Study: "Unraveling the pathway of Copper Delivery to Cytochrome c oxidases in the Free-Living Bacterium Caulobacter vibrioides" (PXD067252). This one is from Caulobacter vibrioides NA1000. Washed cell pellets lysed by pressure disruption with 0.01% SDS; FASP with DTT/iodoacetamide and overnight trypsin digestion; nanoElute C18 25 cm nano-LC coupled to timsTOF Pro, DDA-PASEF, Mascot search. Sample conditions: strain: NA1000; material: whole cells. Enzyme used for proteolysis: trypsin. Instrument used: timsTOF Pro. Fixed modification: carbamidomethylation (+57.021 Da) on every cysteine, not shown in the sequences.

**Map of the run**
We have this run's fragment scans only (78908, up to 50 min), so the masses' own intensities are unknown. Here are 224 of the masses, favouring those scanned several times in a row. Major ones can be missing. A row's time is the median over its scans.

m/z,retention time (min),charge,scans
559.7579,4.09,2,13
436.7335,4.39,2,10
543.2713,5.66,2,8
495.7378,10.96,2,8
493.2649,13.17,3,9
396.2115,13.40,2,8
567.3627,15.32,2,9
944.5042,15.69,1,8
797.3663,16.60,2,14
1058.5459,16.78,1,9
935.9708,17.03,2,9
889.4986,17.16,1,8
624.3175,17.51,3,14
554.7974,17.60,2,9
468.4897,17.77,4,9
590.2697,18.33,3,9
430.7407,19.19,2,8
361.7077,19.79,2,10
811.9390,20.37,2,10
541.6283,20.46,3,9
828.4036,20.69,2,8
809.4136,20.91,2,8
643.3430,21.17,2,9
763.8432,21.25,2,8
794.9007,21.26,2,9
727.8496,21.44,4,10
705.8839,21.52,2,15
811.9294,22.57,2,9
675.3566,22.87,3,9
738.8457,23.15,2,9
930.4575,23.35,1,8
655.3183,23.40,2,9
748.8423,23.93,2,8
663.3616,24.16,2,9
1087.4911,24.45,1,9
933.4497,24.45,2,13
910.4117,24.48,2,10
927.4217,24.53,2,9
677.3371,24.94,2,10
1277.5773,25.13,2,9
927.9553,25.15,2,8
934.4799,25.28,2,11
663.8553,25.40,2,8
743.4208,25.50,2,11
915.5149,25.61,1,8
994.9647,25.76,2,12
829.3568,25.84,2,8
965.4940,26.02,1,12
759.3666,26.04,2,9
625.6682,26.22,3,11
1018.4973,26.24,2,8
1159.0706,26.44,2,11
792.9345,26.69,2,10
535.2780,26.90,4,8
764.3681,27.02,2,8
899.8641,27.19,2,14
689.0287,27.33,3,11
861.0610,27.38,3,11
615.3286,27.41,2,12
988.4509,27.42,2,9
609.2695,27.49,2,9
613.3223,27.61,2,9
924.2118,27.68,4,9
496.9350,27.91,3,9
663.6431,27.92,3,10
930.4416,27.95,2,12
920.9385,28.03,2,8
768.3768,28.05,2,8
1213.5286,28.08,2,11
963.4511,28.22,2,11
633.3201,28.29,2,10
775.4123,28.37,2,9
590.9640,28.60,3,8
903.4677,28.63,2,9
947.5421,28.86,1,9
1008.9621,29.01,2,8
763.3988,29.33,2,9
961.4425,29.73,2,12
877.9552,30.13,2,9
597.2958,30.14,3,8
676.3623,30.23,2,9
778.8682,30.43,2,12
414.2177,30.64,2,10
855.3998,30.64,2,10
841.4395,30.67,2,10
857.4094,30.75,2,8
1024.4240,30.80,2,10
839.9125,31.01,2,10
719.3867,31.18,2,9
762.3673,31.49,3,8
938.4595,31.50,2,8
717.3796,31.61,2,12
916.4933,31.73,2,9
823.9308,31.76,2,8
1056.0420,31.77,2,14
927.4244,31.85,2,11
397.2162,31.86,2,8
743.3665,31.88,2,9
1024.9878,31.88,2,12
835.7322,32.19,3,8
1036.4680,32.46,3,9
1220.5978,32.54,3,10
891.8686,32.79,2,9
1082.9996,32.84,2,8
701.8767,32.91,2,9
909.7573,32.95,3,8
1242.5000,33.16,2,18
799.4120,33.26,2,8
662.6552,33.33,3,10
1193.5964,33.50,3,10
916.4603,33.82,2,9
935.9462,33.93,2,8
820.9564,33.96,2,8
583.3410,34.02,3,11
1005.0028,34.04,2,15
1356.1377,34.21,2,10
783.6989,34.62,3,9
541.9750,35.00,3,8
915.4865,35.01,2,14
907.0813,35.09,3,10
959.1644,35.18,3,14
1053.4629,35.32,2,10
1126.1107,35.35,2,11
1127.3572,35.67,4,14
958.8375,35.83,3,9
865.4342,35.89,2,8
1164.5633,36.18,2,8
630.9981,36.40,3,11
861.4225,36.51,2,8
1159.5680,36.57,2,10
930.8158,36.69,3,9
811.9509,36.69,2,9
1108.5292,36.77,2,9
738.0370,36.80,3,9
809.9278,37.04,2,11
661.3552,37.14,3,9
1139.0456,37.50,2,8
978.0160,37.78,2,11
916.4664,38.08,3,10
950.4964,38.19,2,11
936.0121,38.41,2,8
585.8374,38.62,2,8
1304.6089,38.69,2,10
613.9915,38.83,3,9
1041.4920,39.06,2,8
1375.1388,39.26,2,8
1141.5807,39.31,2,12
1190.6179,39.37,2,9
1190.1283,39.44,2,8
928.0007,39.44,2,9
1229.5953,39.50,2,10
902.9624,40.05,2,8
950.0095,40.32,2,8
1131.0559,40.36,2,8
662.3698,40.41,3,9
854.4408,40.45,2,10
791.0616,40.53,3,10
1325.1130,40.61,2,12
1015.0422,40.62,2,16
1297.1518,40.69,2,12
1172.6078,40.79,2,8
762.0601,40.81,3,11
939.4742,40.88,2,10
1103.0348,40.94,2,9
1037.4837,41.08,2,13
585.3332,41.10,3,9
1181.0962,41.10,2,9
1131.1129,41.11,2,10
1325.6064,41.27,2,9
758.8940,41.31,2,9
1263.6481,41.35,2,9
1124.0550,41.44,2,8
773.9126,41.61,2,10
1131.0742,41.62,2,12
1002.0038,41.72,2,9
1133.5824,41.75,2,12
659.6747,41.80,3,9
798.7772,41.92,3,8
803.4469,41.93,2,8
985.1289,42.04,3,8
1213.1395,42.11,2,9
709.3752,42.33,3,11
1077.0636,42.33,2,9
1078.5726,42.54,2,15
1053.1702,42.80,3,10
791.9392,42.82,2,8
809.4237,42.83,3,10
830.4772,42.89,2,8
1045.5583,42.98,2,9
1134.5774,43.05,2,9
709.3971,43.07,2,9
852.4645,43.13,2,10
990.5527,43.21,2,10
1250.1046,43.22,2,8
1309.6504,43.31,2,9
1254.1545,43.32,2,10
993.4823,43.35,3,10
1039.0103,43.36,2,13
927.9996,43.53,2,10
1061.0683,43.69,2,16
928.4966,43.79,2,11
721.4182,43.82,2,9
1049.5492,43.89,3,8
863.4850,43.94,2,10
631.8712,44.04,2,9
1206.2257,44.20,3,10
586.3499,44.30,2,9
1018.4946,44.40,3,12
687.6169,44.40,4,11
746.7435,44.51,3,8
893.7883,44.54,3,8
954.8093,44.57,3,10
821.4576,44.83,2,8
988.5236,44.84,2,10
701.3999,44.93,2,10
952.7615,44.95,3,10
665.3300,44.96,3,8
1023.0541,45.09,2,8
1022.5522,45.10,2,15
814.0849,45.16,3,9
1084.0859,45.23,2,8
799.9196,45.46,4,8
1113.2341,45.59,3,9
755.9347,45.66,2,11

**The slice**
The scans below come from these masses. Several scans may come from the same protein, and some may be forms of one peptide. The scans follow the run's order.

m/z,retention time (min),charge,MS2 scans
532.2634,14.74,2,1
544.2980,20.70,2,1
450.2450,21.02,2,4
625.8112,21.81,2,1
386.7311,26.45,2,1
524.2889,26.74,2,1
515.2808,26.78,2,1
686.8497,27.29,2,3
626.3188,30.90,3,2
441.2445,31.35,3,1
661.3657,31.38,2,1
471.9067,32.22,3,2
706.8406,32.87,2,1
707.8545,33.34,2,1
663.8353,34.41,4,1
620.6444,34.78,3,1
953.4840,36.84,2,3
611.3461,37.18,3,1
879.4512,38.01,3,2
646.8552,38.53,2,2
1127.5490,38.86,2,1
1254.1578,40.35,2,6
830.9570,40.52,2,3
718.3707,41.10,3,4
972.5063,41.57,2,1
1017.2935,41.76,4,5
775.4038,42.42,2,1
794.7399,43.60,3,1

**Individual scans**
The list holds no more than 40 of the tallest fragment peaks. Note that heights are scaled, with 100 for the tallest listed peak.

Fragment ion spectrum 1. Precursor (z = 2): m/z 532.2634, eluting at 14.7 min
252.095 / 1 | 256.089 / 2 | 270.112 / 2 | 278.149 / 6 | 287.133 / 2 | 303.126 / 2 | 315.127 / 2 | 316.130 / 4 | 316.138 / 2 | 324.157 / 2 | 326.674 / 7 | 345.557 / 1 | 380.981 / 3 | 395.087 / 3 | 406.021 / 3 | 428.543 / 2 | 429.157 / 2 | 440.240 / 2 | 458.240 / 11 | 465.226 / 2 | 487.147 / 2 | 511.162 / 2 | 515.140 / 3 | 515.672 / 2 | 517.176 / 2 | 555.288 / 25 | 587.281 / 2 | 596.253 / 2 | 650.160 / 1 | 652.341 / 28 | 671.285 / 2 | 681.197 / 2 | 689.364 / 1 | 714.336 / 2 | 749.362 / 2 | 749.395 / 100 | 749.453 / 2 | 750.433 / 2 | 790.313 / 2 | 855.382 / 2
Sequence: GGAEPPPPEGR (confidence 90%)
Source protein: Uncharacterized protein (CCNA_00728, A0A0H3C6F9)
Peaks accounted for: 278.149 [y5²⁺], 287.133 [a4], 315.127 [b4], 324.157 [EPP internal], 326.674 [y6²⁺], 458.240 [y4], 555.288 [y5], 652.341 [y6], 749.395 [y7]

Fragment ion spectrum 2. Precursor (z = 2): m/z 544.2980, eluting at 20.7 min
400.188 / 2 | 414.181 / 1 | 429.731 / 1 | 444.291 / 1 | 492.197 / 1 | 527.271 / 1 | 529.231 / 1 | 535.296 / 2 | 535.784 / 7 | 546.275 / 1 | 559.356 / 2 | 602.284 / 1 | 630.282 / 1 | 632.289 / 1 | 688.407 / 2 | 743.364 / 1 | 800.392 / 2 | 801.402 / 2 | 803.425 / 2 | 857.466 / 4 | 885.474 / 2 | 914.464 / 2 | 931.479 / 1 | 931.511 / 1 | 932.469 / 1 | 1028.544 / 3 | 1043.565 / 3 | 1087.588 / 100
Sequence: RQDETLGLR (confidence 99%)
Source protein: Endonuclease/exonuclease/phosphatase family protein (CCNA_01656, A0A0H3C8H1)
Peaks accounted for: 400.188 [b3], 529.231 [b4], 535.296 [parent-H2O²⁺], 535.784 [parent-NH3²⁺], 559.356 [y5], 602.284 [a5], 630.282 [b5], 688.407 [y6], 743.364 [b6], 800.392 [b7], 803.425 [y7], 914.464 [y8-NH3], 931.479 [y8], 1087.588 [parent]

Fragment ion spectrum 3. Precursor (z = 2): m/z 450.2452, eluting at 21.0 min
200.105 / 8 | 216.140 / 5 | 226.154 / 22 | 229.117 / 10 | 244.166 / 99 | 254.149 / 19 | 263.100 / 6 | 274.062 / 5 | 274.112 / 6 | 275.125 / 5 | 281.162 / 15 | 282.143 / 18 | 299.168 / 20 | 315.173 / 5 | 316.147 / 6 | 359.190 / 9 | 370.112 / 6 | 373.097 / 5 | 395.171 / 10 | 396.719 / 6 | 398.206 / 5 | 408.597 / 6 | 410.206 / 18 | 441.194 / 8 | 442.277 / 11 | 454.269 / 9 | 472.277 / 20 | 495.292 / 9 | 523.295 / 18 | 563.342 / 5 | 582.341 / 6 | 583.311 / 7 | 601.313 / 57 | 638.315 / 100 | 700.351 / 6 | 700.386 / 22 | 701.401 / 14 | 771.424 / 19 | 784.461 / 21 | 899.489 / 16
Sequence: QAVEIDPK (confidence 99%)
Source protein: Imidazoleglycerol-phosphate dehydratase (hisB, B8GW12)
Peaks accounted for: 200.105 [b2], 226.154 [y2-H2O], 229.117 [VE internal], 244.166 [y2], 281.162 [b3-H2O], 282.143 [b3-NH3], 299.168 [b3], 359.190 [y3], 410.206 [b4-H2O], 454.269 [y4-H2O], 472.277 [y4], 523.295 [b5-H2O], 583.311 [y5-H2O], 601.313 [y5], 638.315 [b6-H2O], 700.386 [y6], 771.424 [y7]

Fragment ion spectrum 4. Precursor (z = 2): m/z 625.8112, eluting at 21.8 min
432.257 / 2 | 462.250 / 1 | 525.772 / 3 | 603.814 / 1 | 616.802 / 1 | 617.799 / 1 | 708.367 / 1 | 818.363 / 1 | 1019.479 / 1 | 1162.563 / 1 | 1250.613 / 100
Sequence: AEEGRFESLGR (confidence 90%)
Source protein: DUF983 domain-containing protein (CCNA_03214, A0A0H3CCP1)
Peaks accounted for: 432.257 [y4], 525.772 [y9²⁺], 616.802 [parent-H2O²⁺], 708.367 [y6], 1019.479 [b9], 1162.563 [y10-NH3], 1250.613 [parent]

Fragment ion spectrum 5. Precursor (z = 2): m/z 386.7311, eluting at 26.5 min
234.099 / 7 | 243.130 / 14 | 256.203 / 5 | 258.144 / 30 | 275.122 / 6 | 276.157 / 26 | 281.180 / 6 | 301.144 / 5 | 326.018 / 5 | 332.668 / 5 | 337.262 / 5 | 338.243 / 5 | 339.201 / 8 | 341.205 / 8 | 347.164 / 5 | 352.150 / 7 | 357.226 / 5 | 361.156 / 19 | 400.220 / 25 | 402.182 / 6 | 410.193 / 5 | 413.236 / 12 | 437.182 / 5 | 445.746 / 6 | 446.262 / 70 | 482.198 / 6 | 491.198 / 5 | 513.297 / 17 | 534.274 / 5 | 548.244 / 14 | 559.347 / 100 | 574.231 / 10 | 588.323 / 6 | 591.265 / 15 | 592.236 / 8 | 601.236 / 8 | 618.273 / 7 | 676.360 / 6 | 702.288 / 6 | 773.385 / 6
Sequence: GGVLGIEK (confidence 90%)
Source protein: cytochrome-c oxidase (coxC, A0A0H3CF49)
Peaks accounted for: 258.144 [y2-H2O], 276.157 [y2], 413.236 [LGIE internal], 446.262 [y4], 559.347 [y5]

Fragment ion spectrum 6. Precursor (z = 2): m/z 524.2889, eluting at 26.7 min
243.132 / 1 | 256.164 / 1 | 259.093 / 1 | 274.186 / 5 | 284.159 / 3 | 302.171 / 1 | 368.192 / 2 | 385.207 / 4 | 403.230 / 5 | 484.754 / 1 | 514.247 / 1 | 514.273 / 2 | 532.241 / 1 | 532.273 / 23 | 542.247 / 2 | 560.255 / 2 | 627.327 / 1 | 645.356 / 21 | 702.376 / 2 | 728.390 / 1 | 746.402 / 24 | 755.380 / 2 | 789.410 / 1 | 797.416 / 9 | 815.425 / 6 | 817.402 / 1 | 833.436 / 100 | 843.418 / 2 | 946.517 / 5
Sequence: TLSTIEEVR (confidence 99%)
Source protein: cytochrome-c oxidase (coxC, A0A0H3CF49)
Peaks accounted for: 243.132 [IE internal], 259.093 [EE internal], 274.186 [y2], 284.159 [b3-H2O], 302.171 [b3], 385.207 [b4-H2O], 403.230 [y3], 532.273 [y4], 627.327 [b6-H2O], 728.390 [y6-H2O], 746.402 [y6], 815.425 [y7-H2O], 833.436 [y7], 946.517 [y8]

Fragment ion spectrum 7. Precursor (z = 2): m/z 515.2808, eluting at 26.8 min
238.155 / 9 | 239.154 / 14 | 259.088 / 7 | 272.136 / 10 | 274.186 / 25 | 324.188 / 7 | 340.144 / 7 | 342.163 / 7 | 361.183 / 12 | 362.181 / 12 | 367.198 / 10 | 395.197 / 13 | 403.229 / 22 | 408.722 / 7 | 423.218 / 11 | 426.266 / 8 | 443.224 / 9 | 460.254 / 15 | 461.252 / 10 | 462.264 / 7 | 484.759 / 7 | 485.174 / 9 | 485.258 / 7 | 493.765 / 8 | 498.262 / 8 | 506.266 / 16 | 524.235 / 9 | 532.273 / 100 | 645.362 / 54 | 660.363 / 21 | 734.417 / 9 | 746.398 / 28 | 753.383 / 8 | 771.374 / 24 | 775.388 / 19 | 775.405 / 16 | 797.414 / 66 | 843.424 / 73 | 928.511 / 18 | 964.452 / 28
Relative to scan 6, this peptide measures about 18.02 Da lighter. The peaks in common include that scan's y2, y3, y4 and y6. Shifted by that mass: that scan's y8 to 928.511.
Sequence: TLS(-18.01)TIEEVR (confidence 85%)
Source protein: cytochrome-c oxidase (coxC, A0A0H3CF49)
Peaks accounted for: 274.186 [y2], 367.198 [b4-H2O], 403.229 [y3], 532.273 [y4], 645.362 [y5], 746.398 [y6], 797.414 [y7-H2O], 928.511 [y8]

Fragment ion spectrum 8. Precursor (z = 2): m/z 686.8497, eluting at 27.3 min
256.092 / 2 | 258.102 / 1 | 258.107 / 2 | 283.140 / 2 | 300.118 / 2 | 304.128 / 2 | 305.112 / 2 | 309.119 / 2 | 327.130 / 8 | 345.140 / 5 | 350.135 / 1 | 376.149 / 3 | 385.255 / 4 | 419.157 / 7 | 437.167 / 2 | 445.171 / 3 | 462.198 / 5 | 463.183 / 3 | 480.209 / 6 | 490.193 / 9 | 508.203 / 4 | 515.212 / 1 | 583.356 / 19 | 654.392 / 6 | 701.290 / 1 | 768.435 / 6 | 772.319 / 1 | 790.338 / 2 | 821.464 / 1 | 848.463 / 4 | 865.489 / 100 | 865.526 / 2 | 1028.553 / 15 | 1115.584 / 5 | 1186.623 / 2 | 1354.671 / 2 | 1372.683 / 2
Sequence: ADASYPNAPTPIR (confidence 99%)
Source protein: DUF983 domain-containing protein (CCNA_03214, A0A0H3CCP1)
Peaks accounted for: 258.107 [b3], 283.140 [PNA internal], 327.130 [b4-H2O], 345.140 [b4], 385.255 [y3], 437.167 [DASY internal], 462.198 [SYPN internal], 480.209 [a5], 490.193 [b5-H2O], 508.203 [b5], 583.356 [y5], 654.392 [y6], 701.290 [b7-H2O], 768.435 [y7], 772.319 [b8-H2O], 790.338 [b8], 848.463 [y8-NH3], 865.489 [y8], 1028.553 [y9], 1115.584 [y10], 1186.623 [y11], 1372.683 [parent]

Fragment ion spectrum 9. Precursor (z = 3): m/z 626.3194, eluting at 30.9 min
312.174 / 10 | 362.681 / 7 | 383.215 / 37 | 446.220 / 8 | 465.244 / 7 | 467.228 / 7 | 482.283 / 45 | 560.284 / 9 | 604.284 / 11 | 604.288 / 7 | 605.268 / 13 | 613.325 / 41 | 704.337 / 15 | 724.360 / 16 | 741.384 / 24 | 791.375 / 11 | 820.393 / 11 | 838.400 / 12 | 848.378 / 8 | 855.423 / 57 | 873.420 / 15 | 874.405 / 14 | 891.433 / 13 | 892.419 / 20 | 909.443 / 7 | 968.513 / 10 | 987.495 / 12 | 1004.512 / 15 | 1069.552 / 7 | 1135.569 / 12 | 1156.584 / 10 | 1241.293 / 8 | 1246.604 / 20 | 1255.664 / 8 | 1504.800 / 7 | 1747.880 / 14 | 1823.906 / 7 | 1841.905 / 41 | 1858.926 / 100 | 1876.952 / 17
Sequence: QGADLHVSTINQMVAHR (confidence 99%)
Source protein: Aminotransferase class I family protein (CCNA_02244, A0A0H3C9C3)
Peaks accounted for: 312.174 [y2], 362.681 [y6-NH3²⁺], 383.215 [y3], 446.220 [b9-H2O²⁺], 465.244 [DLHV internal], 467.228 [b5-H2O], 482.283 [y4], 560.284 [b11-NH3²⁺], 604.284 [b6-H2O], 605.268 [b6-NH3], 613.325 [y5], 704.337 [b7-NH3], 724.360 [y6-NH3], 741.384 [y6], 791.375 [b8-NH3], 838.400 [y7-NH3], 855.423 [y7], 891.433 [b9-H2O], 892.419 [b9-NH3], 909.443 [b9], 968.513 [y8], 1004.512 [b10-H2O], 1069.552 [y9], 1156.584 [y10], 1246.604 [b12-H2O], 1255.664 [y11], 1876.952 [parent]

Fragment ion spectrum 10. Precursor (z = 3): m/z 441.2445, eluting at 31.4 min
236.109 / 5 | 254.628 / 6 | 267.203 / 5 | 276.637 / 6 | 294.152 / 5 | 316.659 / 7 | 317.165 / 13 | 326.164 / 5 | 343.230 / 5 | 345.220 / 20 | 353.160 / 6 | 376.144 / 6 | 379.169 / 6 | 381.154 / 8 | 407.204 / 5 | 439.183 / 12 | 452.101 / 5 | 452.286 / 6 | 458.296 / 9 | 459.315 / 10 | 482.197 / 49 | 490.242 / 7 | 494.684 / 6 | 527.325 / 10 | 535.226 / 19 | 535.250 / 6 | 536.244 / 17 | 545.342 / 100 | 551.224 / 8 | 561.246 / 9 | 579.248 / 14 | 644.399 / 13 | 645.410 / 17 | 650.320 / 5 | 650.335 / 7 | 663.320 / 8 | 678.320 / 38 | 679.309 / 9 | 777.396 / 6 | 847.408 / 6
Sequence: AGDHTPVVSIGLR (confidence 99%)
Source protein: cytochrome-c oxidase (coxC, A0A0H3CF49)
Peaks accounted for: 345.220 [y3], 381.154 [b4], 482.197 [b5], 527.325 [y5-H2O], 545.342 [y5], 561.246 [b6-H2O], 579.248 [b6], 644.399 [y6], 650.320 [a7], 678.320 [b7], 777.396 [b8]

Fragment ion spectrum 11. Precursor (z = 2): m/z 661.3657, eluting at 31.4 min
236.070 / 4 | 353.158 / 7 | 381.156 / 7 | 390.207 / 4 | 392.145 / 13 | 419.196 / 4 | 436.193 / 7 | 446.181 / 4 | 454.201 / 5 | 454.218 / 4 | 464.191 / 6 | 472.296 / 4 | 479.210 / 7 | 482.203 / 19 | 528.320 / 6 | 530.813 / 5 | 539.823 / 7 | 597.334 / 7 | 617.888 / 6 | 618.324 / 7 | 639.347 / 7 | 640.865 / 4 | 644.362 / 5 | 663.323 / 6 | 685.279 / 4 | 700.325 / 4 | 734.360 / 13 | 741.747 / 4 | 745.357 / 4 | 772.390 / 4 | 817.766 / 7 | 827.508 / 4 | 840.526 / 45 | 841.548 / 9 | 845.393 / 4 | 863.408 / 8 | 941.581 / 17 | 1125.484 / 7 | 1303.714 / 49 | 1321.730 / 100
Sequence: AGDHTPVVSIGLR (confidence 90%)
Source protein: cytochrome-c oxidase (coxC, A0A0H3CF49)
Peaks accounted for: 353.158 [a4], 381.156 [b4], 464.191 [b5-H2O], 482.203 [b5], 528.320 [y5-NH3], 530.813 [y10-H2O²⁺], 539.823 [y10²⁺], 597.334 [y11²⁺], 840.526 [y8], 941.581 [y9], 1321.730 [parent]

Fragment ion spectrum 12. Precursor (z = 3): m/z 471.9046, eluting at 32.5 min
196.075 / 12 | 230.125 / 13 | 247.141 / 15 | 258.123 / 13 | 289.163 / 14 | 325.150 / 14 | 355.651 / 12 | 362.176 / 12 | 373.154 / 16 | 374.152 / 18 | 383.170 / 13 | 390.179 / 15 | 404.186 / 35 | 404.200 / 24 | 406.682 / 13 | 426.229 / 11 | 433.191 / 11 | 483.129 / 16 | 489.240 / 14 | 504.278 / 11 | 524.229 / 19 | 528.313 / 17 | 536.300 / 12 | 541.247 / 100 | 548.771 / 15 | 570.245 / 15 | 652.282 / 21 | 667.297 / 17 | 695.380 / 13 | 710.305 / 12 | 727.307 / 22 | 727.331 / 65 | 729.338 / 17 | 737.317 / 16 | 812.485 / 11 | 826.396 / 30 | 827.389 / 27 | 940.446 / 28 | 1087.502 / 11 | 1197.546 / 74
Sequence: VVQFNVWHDNR (confidence 99%)
Source protein: Endonuclease/exonuclease/phosphatase family protein (CCNA_01656, A0A0H3C8H1)
Peaks accounted for: 289.163 [y2], 355.651 [y5-NH3²⁺], 390.179 [QFN internal], 404.186 [y3], 524.229 [y4-NH3], 541.247 [y4], 710.305 [y5-NH3], 727.331 [y5], 826.396 [y6], 940.446 [y7], 1087.502 [y8], 1197.546 [y9-H2O]

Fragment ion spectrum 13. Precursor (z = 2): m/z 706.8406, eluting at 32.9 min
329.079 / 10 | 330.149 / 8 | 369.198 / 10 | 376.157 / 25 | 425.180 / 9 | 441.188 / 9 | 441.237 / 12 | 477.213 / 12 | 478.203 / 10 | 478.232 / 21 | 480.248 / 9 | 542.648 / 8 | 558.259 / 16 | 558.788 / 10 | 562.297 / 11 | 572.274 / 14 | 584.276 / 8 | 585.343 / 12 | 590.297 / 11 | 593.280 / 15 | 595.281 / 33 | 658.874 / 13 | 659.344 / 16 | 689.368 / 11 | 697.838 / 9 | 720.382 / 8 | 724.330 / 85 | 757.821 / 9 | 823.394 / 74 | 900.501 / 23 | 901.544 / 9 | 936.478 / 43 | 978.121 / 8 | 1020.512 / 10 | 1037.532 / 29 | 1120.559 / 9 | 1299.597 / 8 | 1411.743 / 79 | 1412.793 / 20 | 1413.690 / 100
Sequence: LDM(+15.99)TLVEDAAYR (confidence 99%)
Source protein: Aminotransferase class I family protein (CCNA_02244, A0A0H3C9C3)
Peaks accounted for: 376.157 [b3], 477.213 [b4], 480.248 [y4], 562.297 [a5], 572.274 [b5-H2O], 584.276 [y10-NH3²⁺], 590.297 [b5], 595.281 [y5], 689.368 [b6], 697.838 [parent-H2O²⁺], 724.330 [y6], 823.394 [y7], 936.478 [y8], 1020.512 [y9-NH3], 1037.532 [y9], 1299.597 [y11]

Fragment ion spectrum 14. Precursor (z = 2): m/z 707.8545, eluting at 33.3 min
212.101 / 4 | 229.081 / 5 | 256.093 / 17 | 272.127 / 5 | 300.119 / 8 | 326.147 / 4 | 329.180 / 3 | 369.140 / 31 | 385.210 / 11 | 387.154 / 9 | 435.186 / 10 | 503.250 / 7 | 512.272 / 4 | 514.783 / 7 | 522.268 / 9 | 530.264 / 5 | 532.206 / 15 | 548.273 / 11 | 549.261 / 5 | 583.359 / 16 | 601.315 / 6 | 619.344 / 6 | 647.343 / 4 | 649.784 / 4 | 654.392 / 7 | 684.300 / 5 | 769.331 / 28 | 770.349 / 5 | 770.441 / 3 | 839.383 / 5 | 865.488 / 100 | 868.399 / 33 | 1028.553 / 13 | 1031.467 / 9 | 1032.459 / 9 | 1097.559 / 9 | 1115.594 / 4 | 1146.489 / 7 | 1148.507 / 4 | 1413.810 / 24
Compared with scan 8, this peptide measures about 42.01 Da heavier. Shared peaks include that scan's y5, y6, y8, y9 and y10. Moved by the same mass: scan 8's b3 to 300.119, b4 to 387.154.
Sequence: (+42.01)-ADASYPNAPTPIR (confidence 99%)
Source protein: DUF983 domain-containing protein (CCNA_03214, A0A0H3CCP1)
Peaks accounted for: 229.081 [b2], 272.127 [a3], 300.119 [b3], 369.140 [b4-H2O], 387.154 [b4], 514.783 [y9²⁺], 532.206 [b5-H2O], 583.359 [y5], 654.392 [y6], 865.488 [y8], 1028.553 [y9], 1097.559 [y10-H2O], 1115.594 [y10]
Likely interfering peptide: VGLDYVSCSPYR [z=2] - 385.210 [b4], 522.268 [y4], 548.273 [b5], 647.343 [b6], 769.331 [y6], 868.399 [y7], 1031.467 [y8], 1146.489 [y9]

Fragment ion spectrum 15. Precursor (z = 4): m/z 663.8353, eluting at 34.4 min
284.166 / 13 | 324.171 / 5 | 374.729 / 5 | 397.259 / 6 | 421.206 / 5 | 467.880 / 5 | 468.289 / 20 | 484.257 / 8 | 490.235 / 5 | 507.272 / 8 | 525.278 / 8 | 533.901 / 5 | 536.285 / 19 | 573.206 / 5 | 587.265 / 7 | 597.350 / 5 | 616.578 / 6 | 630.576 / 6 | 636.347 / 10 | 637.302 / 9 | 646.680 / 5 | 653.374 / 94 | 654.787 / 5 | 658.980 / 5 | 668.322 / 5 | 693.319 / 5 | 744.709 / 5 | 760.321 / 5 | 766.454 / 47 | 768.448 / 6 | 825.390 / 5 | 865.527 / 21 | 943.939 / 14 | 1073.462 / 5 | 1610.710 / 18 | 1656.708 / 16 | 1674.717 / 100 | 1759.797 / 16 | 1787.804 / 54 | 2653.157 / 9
Sequence: GDLHIDM(+15.99)HHTVEDTGIVLGQAIHK (confidence 90%)
Source protein: Imidazoleglycerol-phosphate dehydratase (hisB, B8GW12)
Peaks accounted for: 397.259 [y3], 467.880 [b12³⁺], 468.289 [y4], 536.285 [b5], 587.265 [b10²⁺], 636.347 [y6-NH3], 653.374 [y6], 766.454 [y7], 865.527 [y8], 943.939 [b17²⁺], 1656.708 [b15-H2O], 1674.717 [b15], 1759.797 [a16], 1787.804 [b16]

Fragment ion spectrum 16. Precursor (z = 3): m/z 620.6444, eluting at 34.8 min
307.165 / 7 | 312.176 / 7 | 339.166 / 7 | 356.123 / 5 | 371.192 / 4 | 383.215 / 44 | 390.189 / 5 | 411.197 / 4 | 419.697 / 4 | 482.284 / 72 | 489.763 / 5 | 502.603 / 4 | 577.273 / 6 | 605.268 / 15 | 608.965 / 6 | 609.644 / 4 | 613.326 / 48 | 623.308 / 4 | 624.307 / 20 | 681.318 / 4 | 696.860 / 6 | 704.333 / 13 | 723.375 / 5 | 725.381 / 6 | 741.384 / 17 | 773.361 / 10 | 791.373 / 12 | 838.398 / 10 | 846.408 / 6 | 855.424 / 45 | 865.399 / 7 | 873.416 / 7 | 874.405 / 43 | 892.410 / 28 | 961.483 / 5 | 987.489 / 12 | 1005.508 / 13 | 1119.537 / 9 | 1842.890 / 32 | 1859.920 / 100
Against scan 9, the neutral mass is about 17.02 Da lighter. Shared peaks include that scan's y2, y3, y4, y5, y6 and y7. Moved by the same mass: that scan's b9 to 892.410.
Sequence: (-17.03)-QGADLHVSTINQMVAHR (confidence 99%)
Source protein: Aminotransferase class I family protein (CCNA_02244, A0A0H3C9C3)
Peaks accounted for: 307.165 [y5²⁺], 312.176 [y2], 371.192 [y6²⁺], 383.215 [y3], 419.697 [y7-NH3²⁺], 482.284 [y4], 577.273 [a6], 605.268 [b6], 613.326 [y5], 624.307 [b12²⁺], 681.318 [b13-NH3²⁺], 696.860 [y12²⁺], 704.333 [b7], 741.384 [y6], 773.361 [b8-H2O], 791.373 [b8], 838.398 [y7-NH3], 855.424 [y7], 874.405 [b9-H2O], 892.410 [b9], 987.489 [b10-H2O], 1005.508 [b10], 1119.537 [b11], 1859.920 [parent]

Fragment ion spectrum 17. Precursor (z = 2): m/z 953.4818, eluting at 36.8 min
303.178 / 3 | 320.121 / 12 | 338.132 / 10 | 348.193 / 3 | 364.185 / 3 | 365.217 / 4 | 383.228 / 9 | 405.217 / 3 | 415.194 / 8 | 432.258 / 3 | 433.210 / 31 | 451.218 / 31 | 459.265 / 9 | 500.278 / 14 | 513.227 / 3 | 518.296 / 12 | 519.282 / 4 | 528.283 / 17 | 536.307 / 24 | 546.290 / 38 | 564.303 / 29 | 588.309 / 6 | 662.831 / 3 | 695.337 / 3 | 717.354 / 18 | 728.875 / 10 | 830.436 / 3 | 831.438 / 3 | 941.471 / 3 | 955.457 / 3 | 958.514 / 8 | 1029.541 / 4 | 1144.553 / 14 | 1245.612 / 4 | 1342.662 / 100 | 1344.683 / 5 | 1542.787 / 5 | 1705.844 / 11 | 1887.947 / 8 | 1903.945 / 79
Sequence: LSYSLPTDAQIEEGVQR (confidence 99%)
Source protein: Aminotransferase class I family protein (CCNA_02244, A0A0H3C9C3)
Peaks accounted for: 303.178 [y2], 364.185 [b3], 433.210 [b4-H2O], 451.218 [b4], 459.265 [y4], 536.307 [a5], 546.290 [b5-H2O], 564.303 [b5], 588.309 [y5], 662.831 [y12-H2O²⁺], 717.354 [y6], 830.436 [y7], 941.471 [y8-NH3], 958.514 [y8], 1029.541 [y9], 1144.553 [y10], 1245.612 [y11], 1342.662 [y12], 1542.787 [y14], 1705.844 [y15]

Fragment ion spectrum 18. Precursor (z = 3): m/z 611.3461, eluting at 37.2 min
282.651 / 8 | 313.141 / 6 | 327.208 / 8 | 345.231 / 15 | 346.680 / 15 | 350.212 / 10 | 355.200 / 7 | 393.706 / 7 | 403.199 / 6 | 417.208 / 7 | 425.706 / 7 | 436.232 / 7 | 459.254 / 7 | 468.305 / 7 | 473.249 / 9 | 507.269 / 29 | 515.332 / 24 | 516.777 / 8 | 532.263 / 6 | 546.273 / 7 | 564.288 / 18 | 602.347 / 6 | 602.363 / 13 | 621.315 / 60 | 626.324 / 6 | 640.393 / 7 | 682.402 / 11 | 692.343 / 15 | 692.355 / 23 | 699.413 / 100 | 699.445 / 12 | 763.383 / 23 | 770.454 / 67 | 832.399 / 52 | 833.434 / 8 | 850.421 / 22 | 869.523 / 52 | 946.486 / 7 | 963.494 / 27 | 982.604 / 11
Sequence: HLAGGAGGAASLVAPSGLLGR (confidence 99%)
Source protein: Glycosyltransferase involved in cell wall biogenesis (CCNA_01392, A0A0H3C6E9)
Peaks accounted for: 282.651 [b7²⁺], 345.231 [y3], 346.680 [b9²⁺], 350.212 [y7²⁺], 355.200 [VAPS internal], 425.706 [b11²⁺], 436.232 [b5], 473.249 [b12-H2O²⁺], 507.269 [b6], 515.332 [y5], 546.273 [b7-H2O], 564.288 [b7], 602.363 [y6], 621.315 [b8], 692.343 [b9], 699.413 [y7], 763.383 [b10], 770.454 [y8], 832.399 [b11-H2O], 850.421 [b11], 869.523 [y9], 963.494 [b12], 982.604 [y10]

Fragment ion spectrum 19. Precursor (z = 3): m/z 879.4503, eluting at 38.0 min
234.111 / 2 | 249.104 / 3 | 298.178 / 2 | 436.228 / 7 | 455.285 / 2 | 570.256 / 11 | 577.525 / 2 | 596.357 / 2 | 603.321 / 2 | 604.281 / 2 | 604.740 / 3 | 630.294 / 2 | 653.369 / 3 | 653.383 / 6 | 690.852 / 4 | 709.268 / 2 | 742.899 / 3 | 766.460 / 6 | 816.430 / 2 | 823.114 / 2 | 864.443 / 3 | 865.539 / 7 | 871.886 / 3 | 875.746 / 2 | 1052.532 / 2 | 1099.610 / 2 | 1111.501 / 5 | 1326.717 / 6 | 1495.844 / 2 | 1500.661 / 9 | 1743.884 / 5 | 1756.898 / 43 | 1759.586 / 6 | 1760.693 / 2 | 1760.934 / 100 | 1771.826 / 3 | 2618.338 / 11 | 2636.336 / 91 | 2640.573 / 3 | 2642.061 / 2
Against scan 15, the neutral mass is about 15.98 Da lighter. Shared peaks include that scan's y6, y7 and y8. Shifted by that mass: that scan's b16 to 1771.826.
Sequence: GDLHIDMHHTVEDTGIVLGQAIHK (confidence 60%)
Source protein: Imidazoleglycerol-phosphate dehydratase (hisB, B8GW12), if the peptide is right
Peaks accounted for: 570.256 [b10-H2O²⁺], 596.357 [y5], 653.369 [y6], 766.460 [y7], 865.539 [y8], 1500.661 [b13], 1771.826 [b16], 2636.336 [parent]

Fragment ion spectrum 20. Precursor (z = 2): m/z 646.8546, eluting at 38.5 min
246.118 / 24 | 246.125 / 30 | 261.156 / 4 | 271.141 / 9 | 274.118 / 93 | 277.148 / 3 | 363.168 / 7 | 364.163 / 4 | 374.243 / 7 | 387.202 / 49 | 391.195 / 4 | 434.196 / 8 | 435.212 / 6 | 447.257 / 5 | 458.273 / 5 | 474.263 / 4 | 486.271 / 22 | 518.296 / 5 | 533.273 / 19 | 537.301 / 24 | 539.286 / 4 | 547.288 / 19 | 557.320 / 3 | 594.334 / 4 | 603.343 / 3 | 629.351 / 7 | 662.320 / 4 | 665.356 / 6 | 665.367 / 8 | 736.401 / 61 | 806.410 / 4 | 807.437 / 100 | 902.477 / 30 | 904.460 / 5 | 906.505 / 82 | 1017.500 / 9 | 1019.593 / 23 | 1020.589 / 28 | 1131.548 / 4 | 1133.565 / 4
Sequence: SWLVAAQYINK (confidence 99%)
Source protein: DUF983 domain-containing protein (CCNA_03214, A0A0H3CCP1)
Peaks accounted for: 246.125 [a2], 261.156 [y2], 271.141 [AAQ internal], 274.118 [b2], 363.168 [AQY internal], 374.243 [y3], 387.202 [b3], 391.195 [YIN internal], 458.273 [a4], 486.271 [b4], 537.301 [y4], 603.343 [y10²⁺], 665.367 [y5], 736.401 [y6], 807.437 [y7], 906.505 [y8], 1019.593 [y9], 1020.589 [y9 iso1]

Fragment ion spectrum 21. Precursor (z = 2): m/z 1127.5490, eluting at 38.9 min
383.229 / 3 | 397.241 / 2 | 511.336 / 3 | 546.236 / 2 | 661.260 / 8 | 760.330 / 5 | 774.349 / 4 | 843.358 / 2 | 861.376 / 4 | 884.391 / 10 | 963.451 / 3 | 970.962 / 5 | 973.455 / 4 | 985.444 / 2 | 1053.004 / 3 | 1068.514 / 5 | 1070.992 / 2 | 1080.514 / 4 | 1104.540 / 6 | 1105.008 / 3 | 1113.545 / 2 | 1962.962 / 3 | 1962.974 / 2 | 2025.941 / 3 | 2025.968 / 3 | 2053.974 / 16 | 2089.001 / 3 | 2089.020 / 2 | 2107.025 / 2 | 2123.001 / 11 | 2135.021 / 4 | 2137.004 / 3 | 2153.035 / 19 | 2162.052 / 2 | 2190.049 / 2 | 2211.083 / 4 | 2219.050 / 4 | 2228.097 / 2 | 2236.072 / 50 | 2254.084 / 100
Sequence: unknown

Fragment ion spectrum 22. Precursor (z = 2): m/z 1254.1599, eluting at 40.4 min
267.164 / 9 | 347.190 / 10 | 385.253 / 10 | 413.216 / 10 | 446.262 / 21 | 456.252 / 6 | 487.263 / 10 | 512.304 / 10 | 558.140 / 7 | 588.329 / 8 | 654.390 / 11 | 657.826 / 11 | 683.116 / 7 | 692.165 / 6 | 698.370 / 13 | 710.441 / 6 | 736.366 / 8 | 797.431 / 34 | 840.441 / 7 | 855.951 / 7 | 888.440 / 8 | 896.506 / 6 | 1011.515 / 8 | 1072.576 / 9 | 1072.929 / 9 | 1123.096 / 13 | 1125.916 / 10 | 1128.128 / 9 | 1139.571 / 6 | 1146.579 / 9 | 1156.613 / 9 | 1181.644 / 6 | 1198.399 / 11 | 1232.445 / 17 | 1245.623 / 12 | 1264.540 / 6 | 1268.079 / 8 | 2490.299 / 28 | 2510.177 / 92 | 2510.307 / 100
Sequence: none found

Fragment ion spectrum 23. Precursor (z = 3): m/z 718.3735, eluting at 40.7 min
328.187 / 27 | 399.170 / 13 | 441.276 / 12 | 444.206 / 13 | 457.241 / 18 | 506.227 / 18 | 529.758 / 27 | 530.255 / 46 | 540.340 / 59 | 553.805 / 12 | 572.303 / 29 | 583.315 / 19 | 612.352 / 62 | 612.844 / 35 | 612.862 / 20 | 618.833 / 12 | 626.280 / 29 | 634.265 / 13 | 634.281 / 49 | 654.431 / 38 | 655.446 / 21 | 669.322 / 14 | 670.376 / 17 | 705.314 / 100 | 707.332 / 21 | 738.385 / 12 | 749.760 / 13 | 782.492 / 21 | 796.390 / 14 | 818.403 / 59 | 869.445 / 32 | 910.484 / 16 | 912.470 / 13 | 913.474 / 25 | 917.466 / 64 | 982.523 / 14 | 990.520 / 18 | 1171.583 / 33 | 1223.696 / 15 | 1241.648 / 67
Sequence: EVVLVAGDEPGVAVLAEDSGAR (confidence 90%)
Source protein: Glycosyltransferase involved in cell wall biogenesis (CCNA_01392, A0A0H3C6E9)
Peaks accounted for: 328.187 [b3], 441.276 [b4], 540.340 [b5], 634.281 [y6], 705.314 [y7], 818.403 [y8], 912.470 [b9], 913.474 [y19²⁺], 917.466 [y9], 1241.648 [y13]

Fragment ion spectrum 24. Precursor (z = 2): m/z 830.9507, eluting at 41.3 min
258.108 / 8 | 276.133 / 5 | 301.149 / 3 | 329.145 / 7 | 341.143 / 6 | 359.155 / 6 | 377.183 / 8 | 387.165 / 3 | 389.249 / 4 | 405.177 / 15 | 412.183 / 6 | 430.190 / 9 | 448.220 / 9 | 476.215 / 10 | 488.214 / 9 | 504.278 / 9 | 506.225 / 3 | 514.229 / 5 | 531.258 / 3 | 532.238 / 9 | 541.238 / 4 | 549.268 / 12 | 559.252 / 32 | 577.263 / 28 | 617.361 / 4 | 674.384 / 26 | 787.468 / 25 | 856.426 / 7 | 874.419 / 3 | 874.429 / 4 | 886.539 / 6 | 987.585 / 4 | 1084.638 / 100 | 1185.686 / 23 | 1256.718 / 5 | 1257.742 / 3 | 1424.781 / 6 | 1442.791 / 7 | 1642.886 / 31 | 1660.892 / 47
Sequence: FAGEATPTVLGLDITR (confidence 99%)
Source protein: Aminotransferase class I family protein (CCNA_02244, A0A0H3C9C3)
Peaks accounted for: 258.108 [AGE internal], 276.133 [b3], 329.145 [AGEA internal], 359.155 [GEAT internal], 377.183 [a4], 387.165 [b4-H2O], 389.249 [y3], 405.177 [b4], 448.220 [a5], 476.215 [b5], 504.278 [y4], 549.268 [a6], 559.252 [b6-H2O], 577.263 [b6], 617.361 [y5], 674.384 [y6], 787.468 [y7], 856.426 [b9-H2O], 874.429 [b9], 886.539 [y8], 987.585 [y9], 1084.638 [y10], 1185.686 [y11], 1256.718 [y12], 1424.781 [y14-H2O], 1442.791 [y14], 1660.892 [parent]

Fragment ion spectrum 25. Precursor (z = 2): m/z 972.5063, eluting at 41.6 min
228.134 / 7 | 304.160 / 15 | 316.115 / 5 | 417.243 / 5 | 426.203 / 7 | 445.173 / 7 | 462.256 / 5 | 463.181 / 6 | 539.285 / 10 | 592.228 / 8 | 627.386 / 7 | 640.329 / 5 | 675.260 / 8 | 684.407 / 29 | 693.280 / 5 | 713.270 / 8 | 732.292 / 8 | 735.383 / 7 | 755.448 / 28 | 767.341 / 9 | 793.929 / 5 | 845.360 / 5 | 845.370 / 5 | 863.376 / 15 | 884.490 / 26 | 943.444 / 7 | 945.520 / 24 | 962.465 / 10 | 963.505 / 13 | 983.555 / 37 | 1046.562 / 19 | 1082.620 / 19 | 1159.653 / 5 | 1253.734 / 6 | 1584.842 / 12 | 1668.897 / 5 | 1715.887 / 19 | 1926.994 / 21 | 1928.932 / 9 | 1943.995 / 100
Sequence: unassigned
A peptide near this m/z would explain some peaks: EFGEETGLVVEAGPLIER [z=2] - 304.160 [y2], 417.243 [y3], 463.181 [b4], 592.228 [b5], 627.386 [y5], 684.407 [y6], 863.376 [b8], 884.490 [y8], 983.555 [y9], 1082.620 [y10]

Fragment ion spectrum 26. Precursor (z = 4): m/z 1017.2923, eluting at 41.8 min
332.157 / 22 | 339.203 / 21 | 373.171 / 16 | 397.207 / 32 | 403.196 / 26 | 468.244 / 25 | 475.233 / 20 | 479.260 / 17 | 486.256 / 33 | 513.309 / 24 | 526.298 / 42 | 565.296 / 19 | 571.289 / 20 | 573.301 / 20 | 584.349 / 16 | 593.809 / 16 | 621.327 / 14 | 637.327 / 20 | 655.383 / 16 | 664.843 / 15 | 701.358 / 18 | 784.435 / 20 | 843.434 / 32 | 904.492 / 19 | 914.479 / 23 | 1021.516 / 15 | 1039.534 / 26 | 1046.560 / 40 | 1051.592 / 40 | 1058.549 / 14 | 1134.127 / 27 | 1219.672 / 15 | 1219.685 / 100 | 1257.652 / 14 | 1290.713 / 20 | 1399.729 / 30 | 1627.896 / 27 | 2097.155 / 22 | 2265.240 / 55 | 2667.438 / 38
Sequence: not identified

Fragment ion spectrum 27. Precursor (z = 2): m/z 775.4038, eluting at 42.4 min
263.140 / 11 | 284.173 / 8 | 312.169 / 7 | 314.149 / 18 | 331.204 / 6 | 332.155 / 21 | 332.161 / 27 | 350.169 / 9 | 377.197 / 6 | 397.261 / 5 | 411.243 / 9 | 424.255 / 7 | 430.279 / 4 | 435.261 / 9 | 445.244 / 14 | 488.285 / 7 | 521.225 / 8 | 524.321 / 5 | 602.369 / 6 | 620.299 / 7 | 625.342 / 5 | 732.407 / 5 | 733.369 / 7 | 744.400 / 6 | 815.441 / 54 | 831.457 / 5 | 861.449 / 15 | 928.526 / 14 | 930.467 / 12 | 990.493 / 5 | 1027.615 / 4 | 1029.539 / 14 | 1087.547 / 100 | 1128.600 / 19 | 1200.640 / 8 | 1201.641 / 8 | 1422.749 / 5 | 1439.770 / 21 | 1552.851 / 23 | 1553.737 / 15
Sequence: FTTLPEEELLAMR (confidence 99%)
Source protein: Uncharacterized protein (CCNA_00728, A0A0H3C6F9)
Peaks accounted for: 332.161 [b3-H2O], 350.169 [b3], 377.197 [y3], 445.244 [b4-H2O], 732.407 [y6], 861.449 [y7], 990.493 [y8], 1087.547 [y9], 1200.640 [y10], 1201.641 [y10 iso1]

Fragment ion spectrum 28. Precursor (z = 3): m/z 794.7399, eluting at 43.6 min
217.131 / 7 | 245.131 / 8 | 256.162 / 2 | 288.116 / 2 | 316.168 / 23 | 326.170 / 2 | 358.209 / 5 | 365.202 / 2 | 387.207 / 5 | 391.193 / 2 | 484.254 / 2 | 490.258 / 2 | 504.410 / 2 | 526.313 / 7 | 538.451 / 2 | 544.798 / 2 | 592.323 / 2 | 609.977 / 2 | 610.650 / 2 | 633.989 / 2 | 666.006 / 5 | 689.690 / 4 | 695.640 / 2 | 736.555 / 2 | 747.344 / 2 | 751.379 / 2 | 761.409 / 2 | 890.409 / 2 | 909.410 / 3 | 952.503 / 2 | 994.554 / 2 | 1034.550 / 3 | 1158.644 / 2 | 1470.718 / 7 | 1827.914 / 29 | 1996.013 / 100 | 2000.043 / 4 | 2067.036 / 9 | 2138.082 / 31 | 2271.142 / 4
Sequence: IMAAPAPFLPIDHVYAGEQWR (confidence 90%)
Source protein: Endonuclease/exonuclease/phosphatase family protein (CCNA_01656, A0A0H3C8H1)
Peaks accounted for: 245.131 [b2], 316.168 [b3], 326.170 [PID internal], 358.209 [PFL internal], 387.207 [b4], 391.193 [VYAG internal], 484.254 [b5], 689.690 [y18³⁺], 909.410 [y7], 1470.718 [y12], 1827.914 [y15], 1996.013 [y17], 2067.036 [y18], 2138.082 [y19]

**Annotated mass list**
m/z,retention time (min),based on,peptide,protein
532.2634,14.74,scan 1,GGAEPPPPEGR,Uncharacterized protein (A0A0H3C6F9)
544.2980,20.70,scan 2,RQDETLGLR,Endonuclease/exonuclease/phosphatase family protein (A0A0H3C8H1)
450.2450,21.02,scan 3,QAVEIDPK,hisB
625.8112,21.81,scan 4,AEEGRFESLGR,DUF983 domain-containing protein (A0A0H3CCP1)
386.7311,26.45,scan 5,GGVLGIEK,coxC
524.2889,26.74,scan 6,TLSTIEEVR,coxC
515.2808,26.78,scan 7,TLS(-18.01)TIEEVR,coxC
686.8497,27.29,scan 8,ADASYPNAPTPIR,DUF983 domain-containing protein (A0A0H3CCP1)
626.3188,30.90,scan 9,QGADLHVSTINQMVAHR,Aminotransferase class I family protein (A0A0H3C9C3)
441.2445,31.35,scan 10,AGDHTPVVSIGLR,coxC
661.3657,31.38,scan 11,AGDHTPVVSIGLR,coxC
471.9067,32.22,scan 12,VVQFNVWHDNR,Endonuclease/exonuclease/phosphatase family protein (A0A0H3C8H1)
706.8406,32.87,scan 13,LDM(+15.99)TLVEDAAYR,Aminotransferase class I family protein (A0A0H3C9C3)
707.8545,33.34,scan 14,(+42.01)-ADASYPNAPTPIR,DUF983 domain-containing protein (A0A0H3CCP1)
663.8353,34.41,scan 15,GDLHIDM(+15.99)HHTVEDTGIVLGQAIHK,hisB
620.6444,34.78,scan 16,(-17.03)-QGADLHVSTINQMVAHR,Aminotransferase class I family protein (A0A0H3C9C3)
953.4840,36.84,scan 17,LSYSLPTDAQIEEGVQR,Aminotransferase class I family protein (A0A0H3C9C3)
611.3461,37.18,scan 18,HLAGGAGGAASLVAPSGLLGR,Glycosyltransferase involved in cell wall biogenesis (A0A0H3C6E9)
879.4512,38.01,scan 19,GDLHIDMHHTVEDTGIVLGQAIHK (uncertain),"hisB, if the peptide is right"
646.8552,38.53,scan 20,SWLVAAQYINK,DUF983 domain-containing protein (A0A0H3CCP1)
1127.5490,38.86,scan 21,unlabelled,-
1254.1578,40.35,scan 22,unlabelled,-
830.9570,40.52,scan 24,FAGEATPTVLGLDITR,Aminotransferase class I family protein (A0A0H3C9C3)
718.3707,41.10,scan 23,EVVLVAGDEPGVAVLAEDSGAR,Glycosyltransferase involved in cell wall biogenesis (A0A0H3C6E9)
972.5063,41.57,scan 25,unlabelled,-
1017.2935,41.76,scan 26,unlabelled,-
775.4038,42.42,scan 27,FTTLPEEELLAMR,Uncharacterized protein (A0A0H3C6F9)
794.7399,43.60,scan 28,IMAAPAPFLPIDHVYAGEQWR,Endonuclease/exonuclease/phosphatase family protein (A0A0H3C8H1)

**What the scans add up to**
- Scans 1 and 27: 2 peptides of Uncharacterized protein (CCNA_00728, A0A0H3C6F9). These scans cover residues 104-127 of its 387 residues.
- Scans 2, 12 and 28: 3 peptides of Endonuclease/exonuclease/phosphatase family protein (CCNA_01656, A0A0H3C8H1). These scans cover residues 109-119, 256-264 and 281-301 of its 325 residues.
- Scans 3 and 15: 2 peptides of Imidazoleglycerol-phosphate dehydratase (hisB, B8GW12). These scans cover residues 58-81 and 177-184 of its 196 residues. Scan 19 may belong here too.
- Scans 4, 8, 14 and 20: 3 peptides of DUF983 domain-containing protein (CCNA_03214, A0A0H3CCP1). These scans cover residues 2-14 and 107-128 of its 136 residues.
- Scans 5, 6, 7, 10 and 11: 3 peptides of cytochrome-c oxidase (coxC, A0A0H3CF49). These scans cover residues 38-45, 75-87 and 119-127 of its 290 residues.
- Scans 9, 13, 16, 17 and 24: 4 peptides of Aminotransferase class I family protein (CCNA_02244, A0A0H3C9C3). These scans cover residues 219-230, 234-249, 292-308 and 398-414 of its 425 residues.
- Scans 18 and 23: 2 peptides of Glycosyltransferase involved in cell wall biogenesis (CCNA_01392, A0A0H3C6E9). These scans cover residues 33-54 and 98-118 of its 155 residues.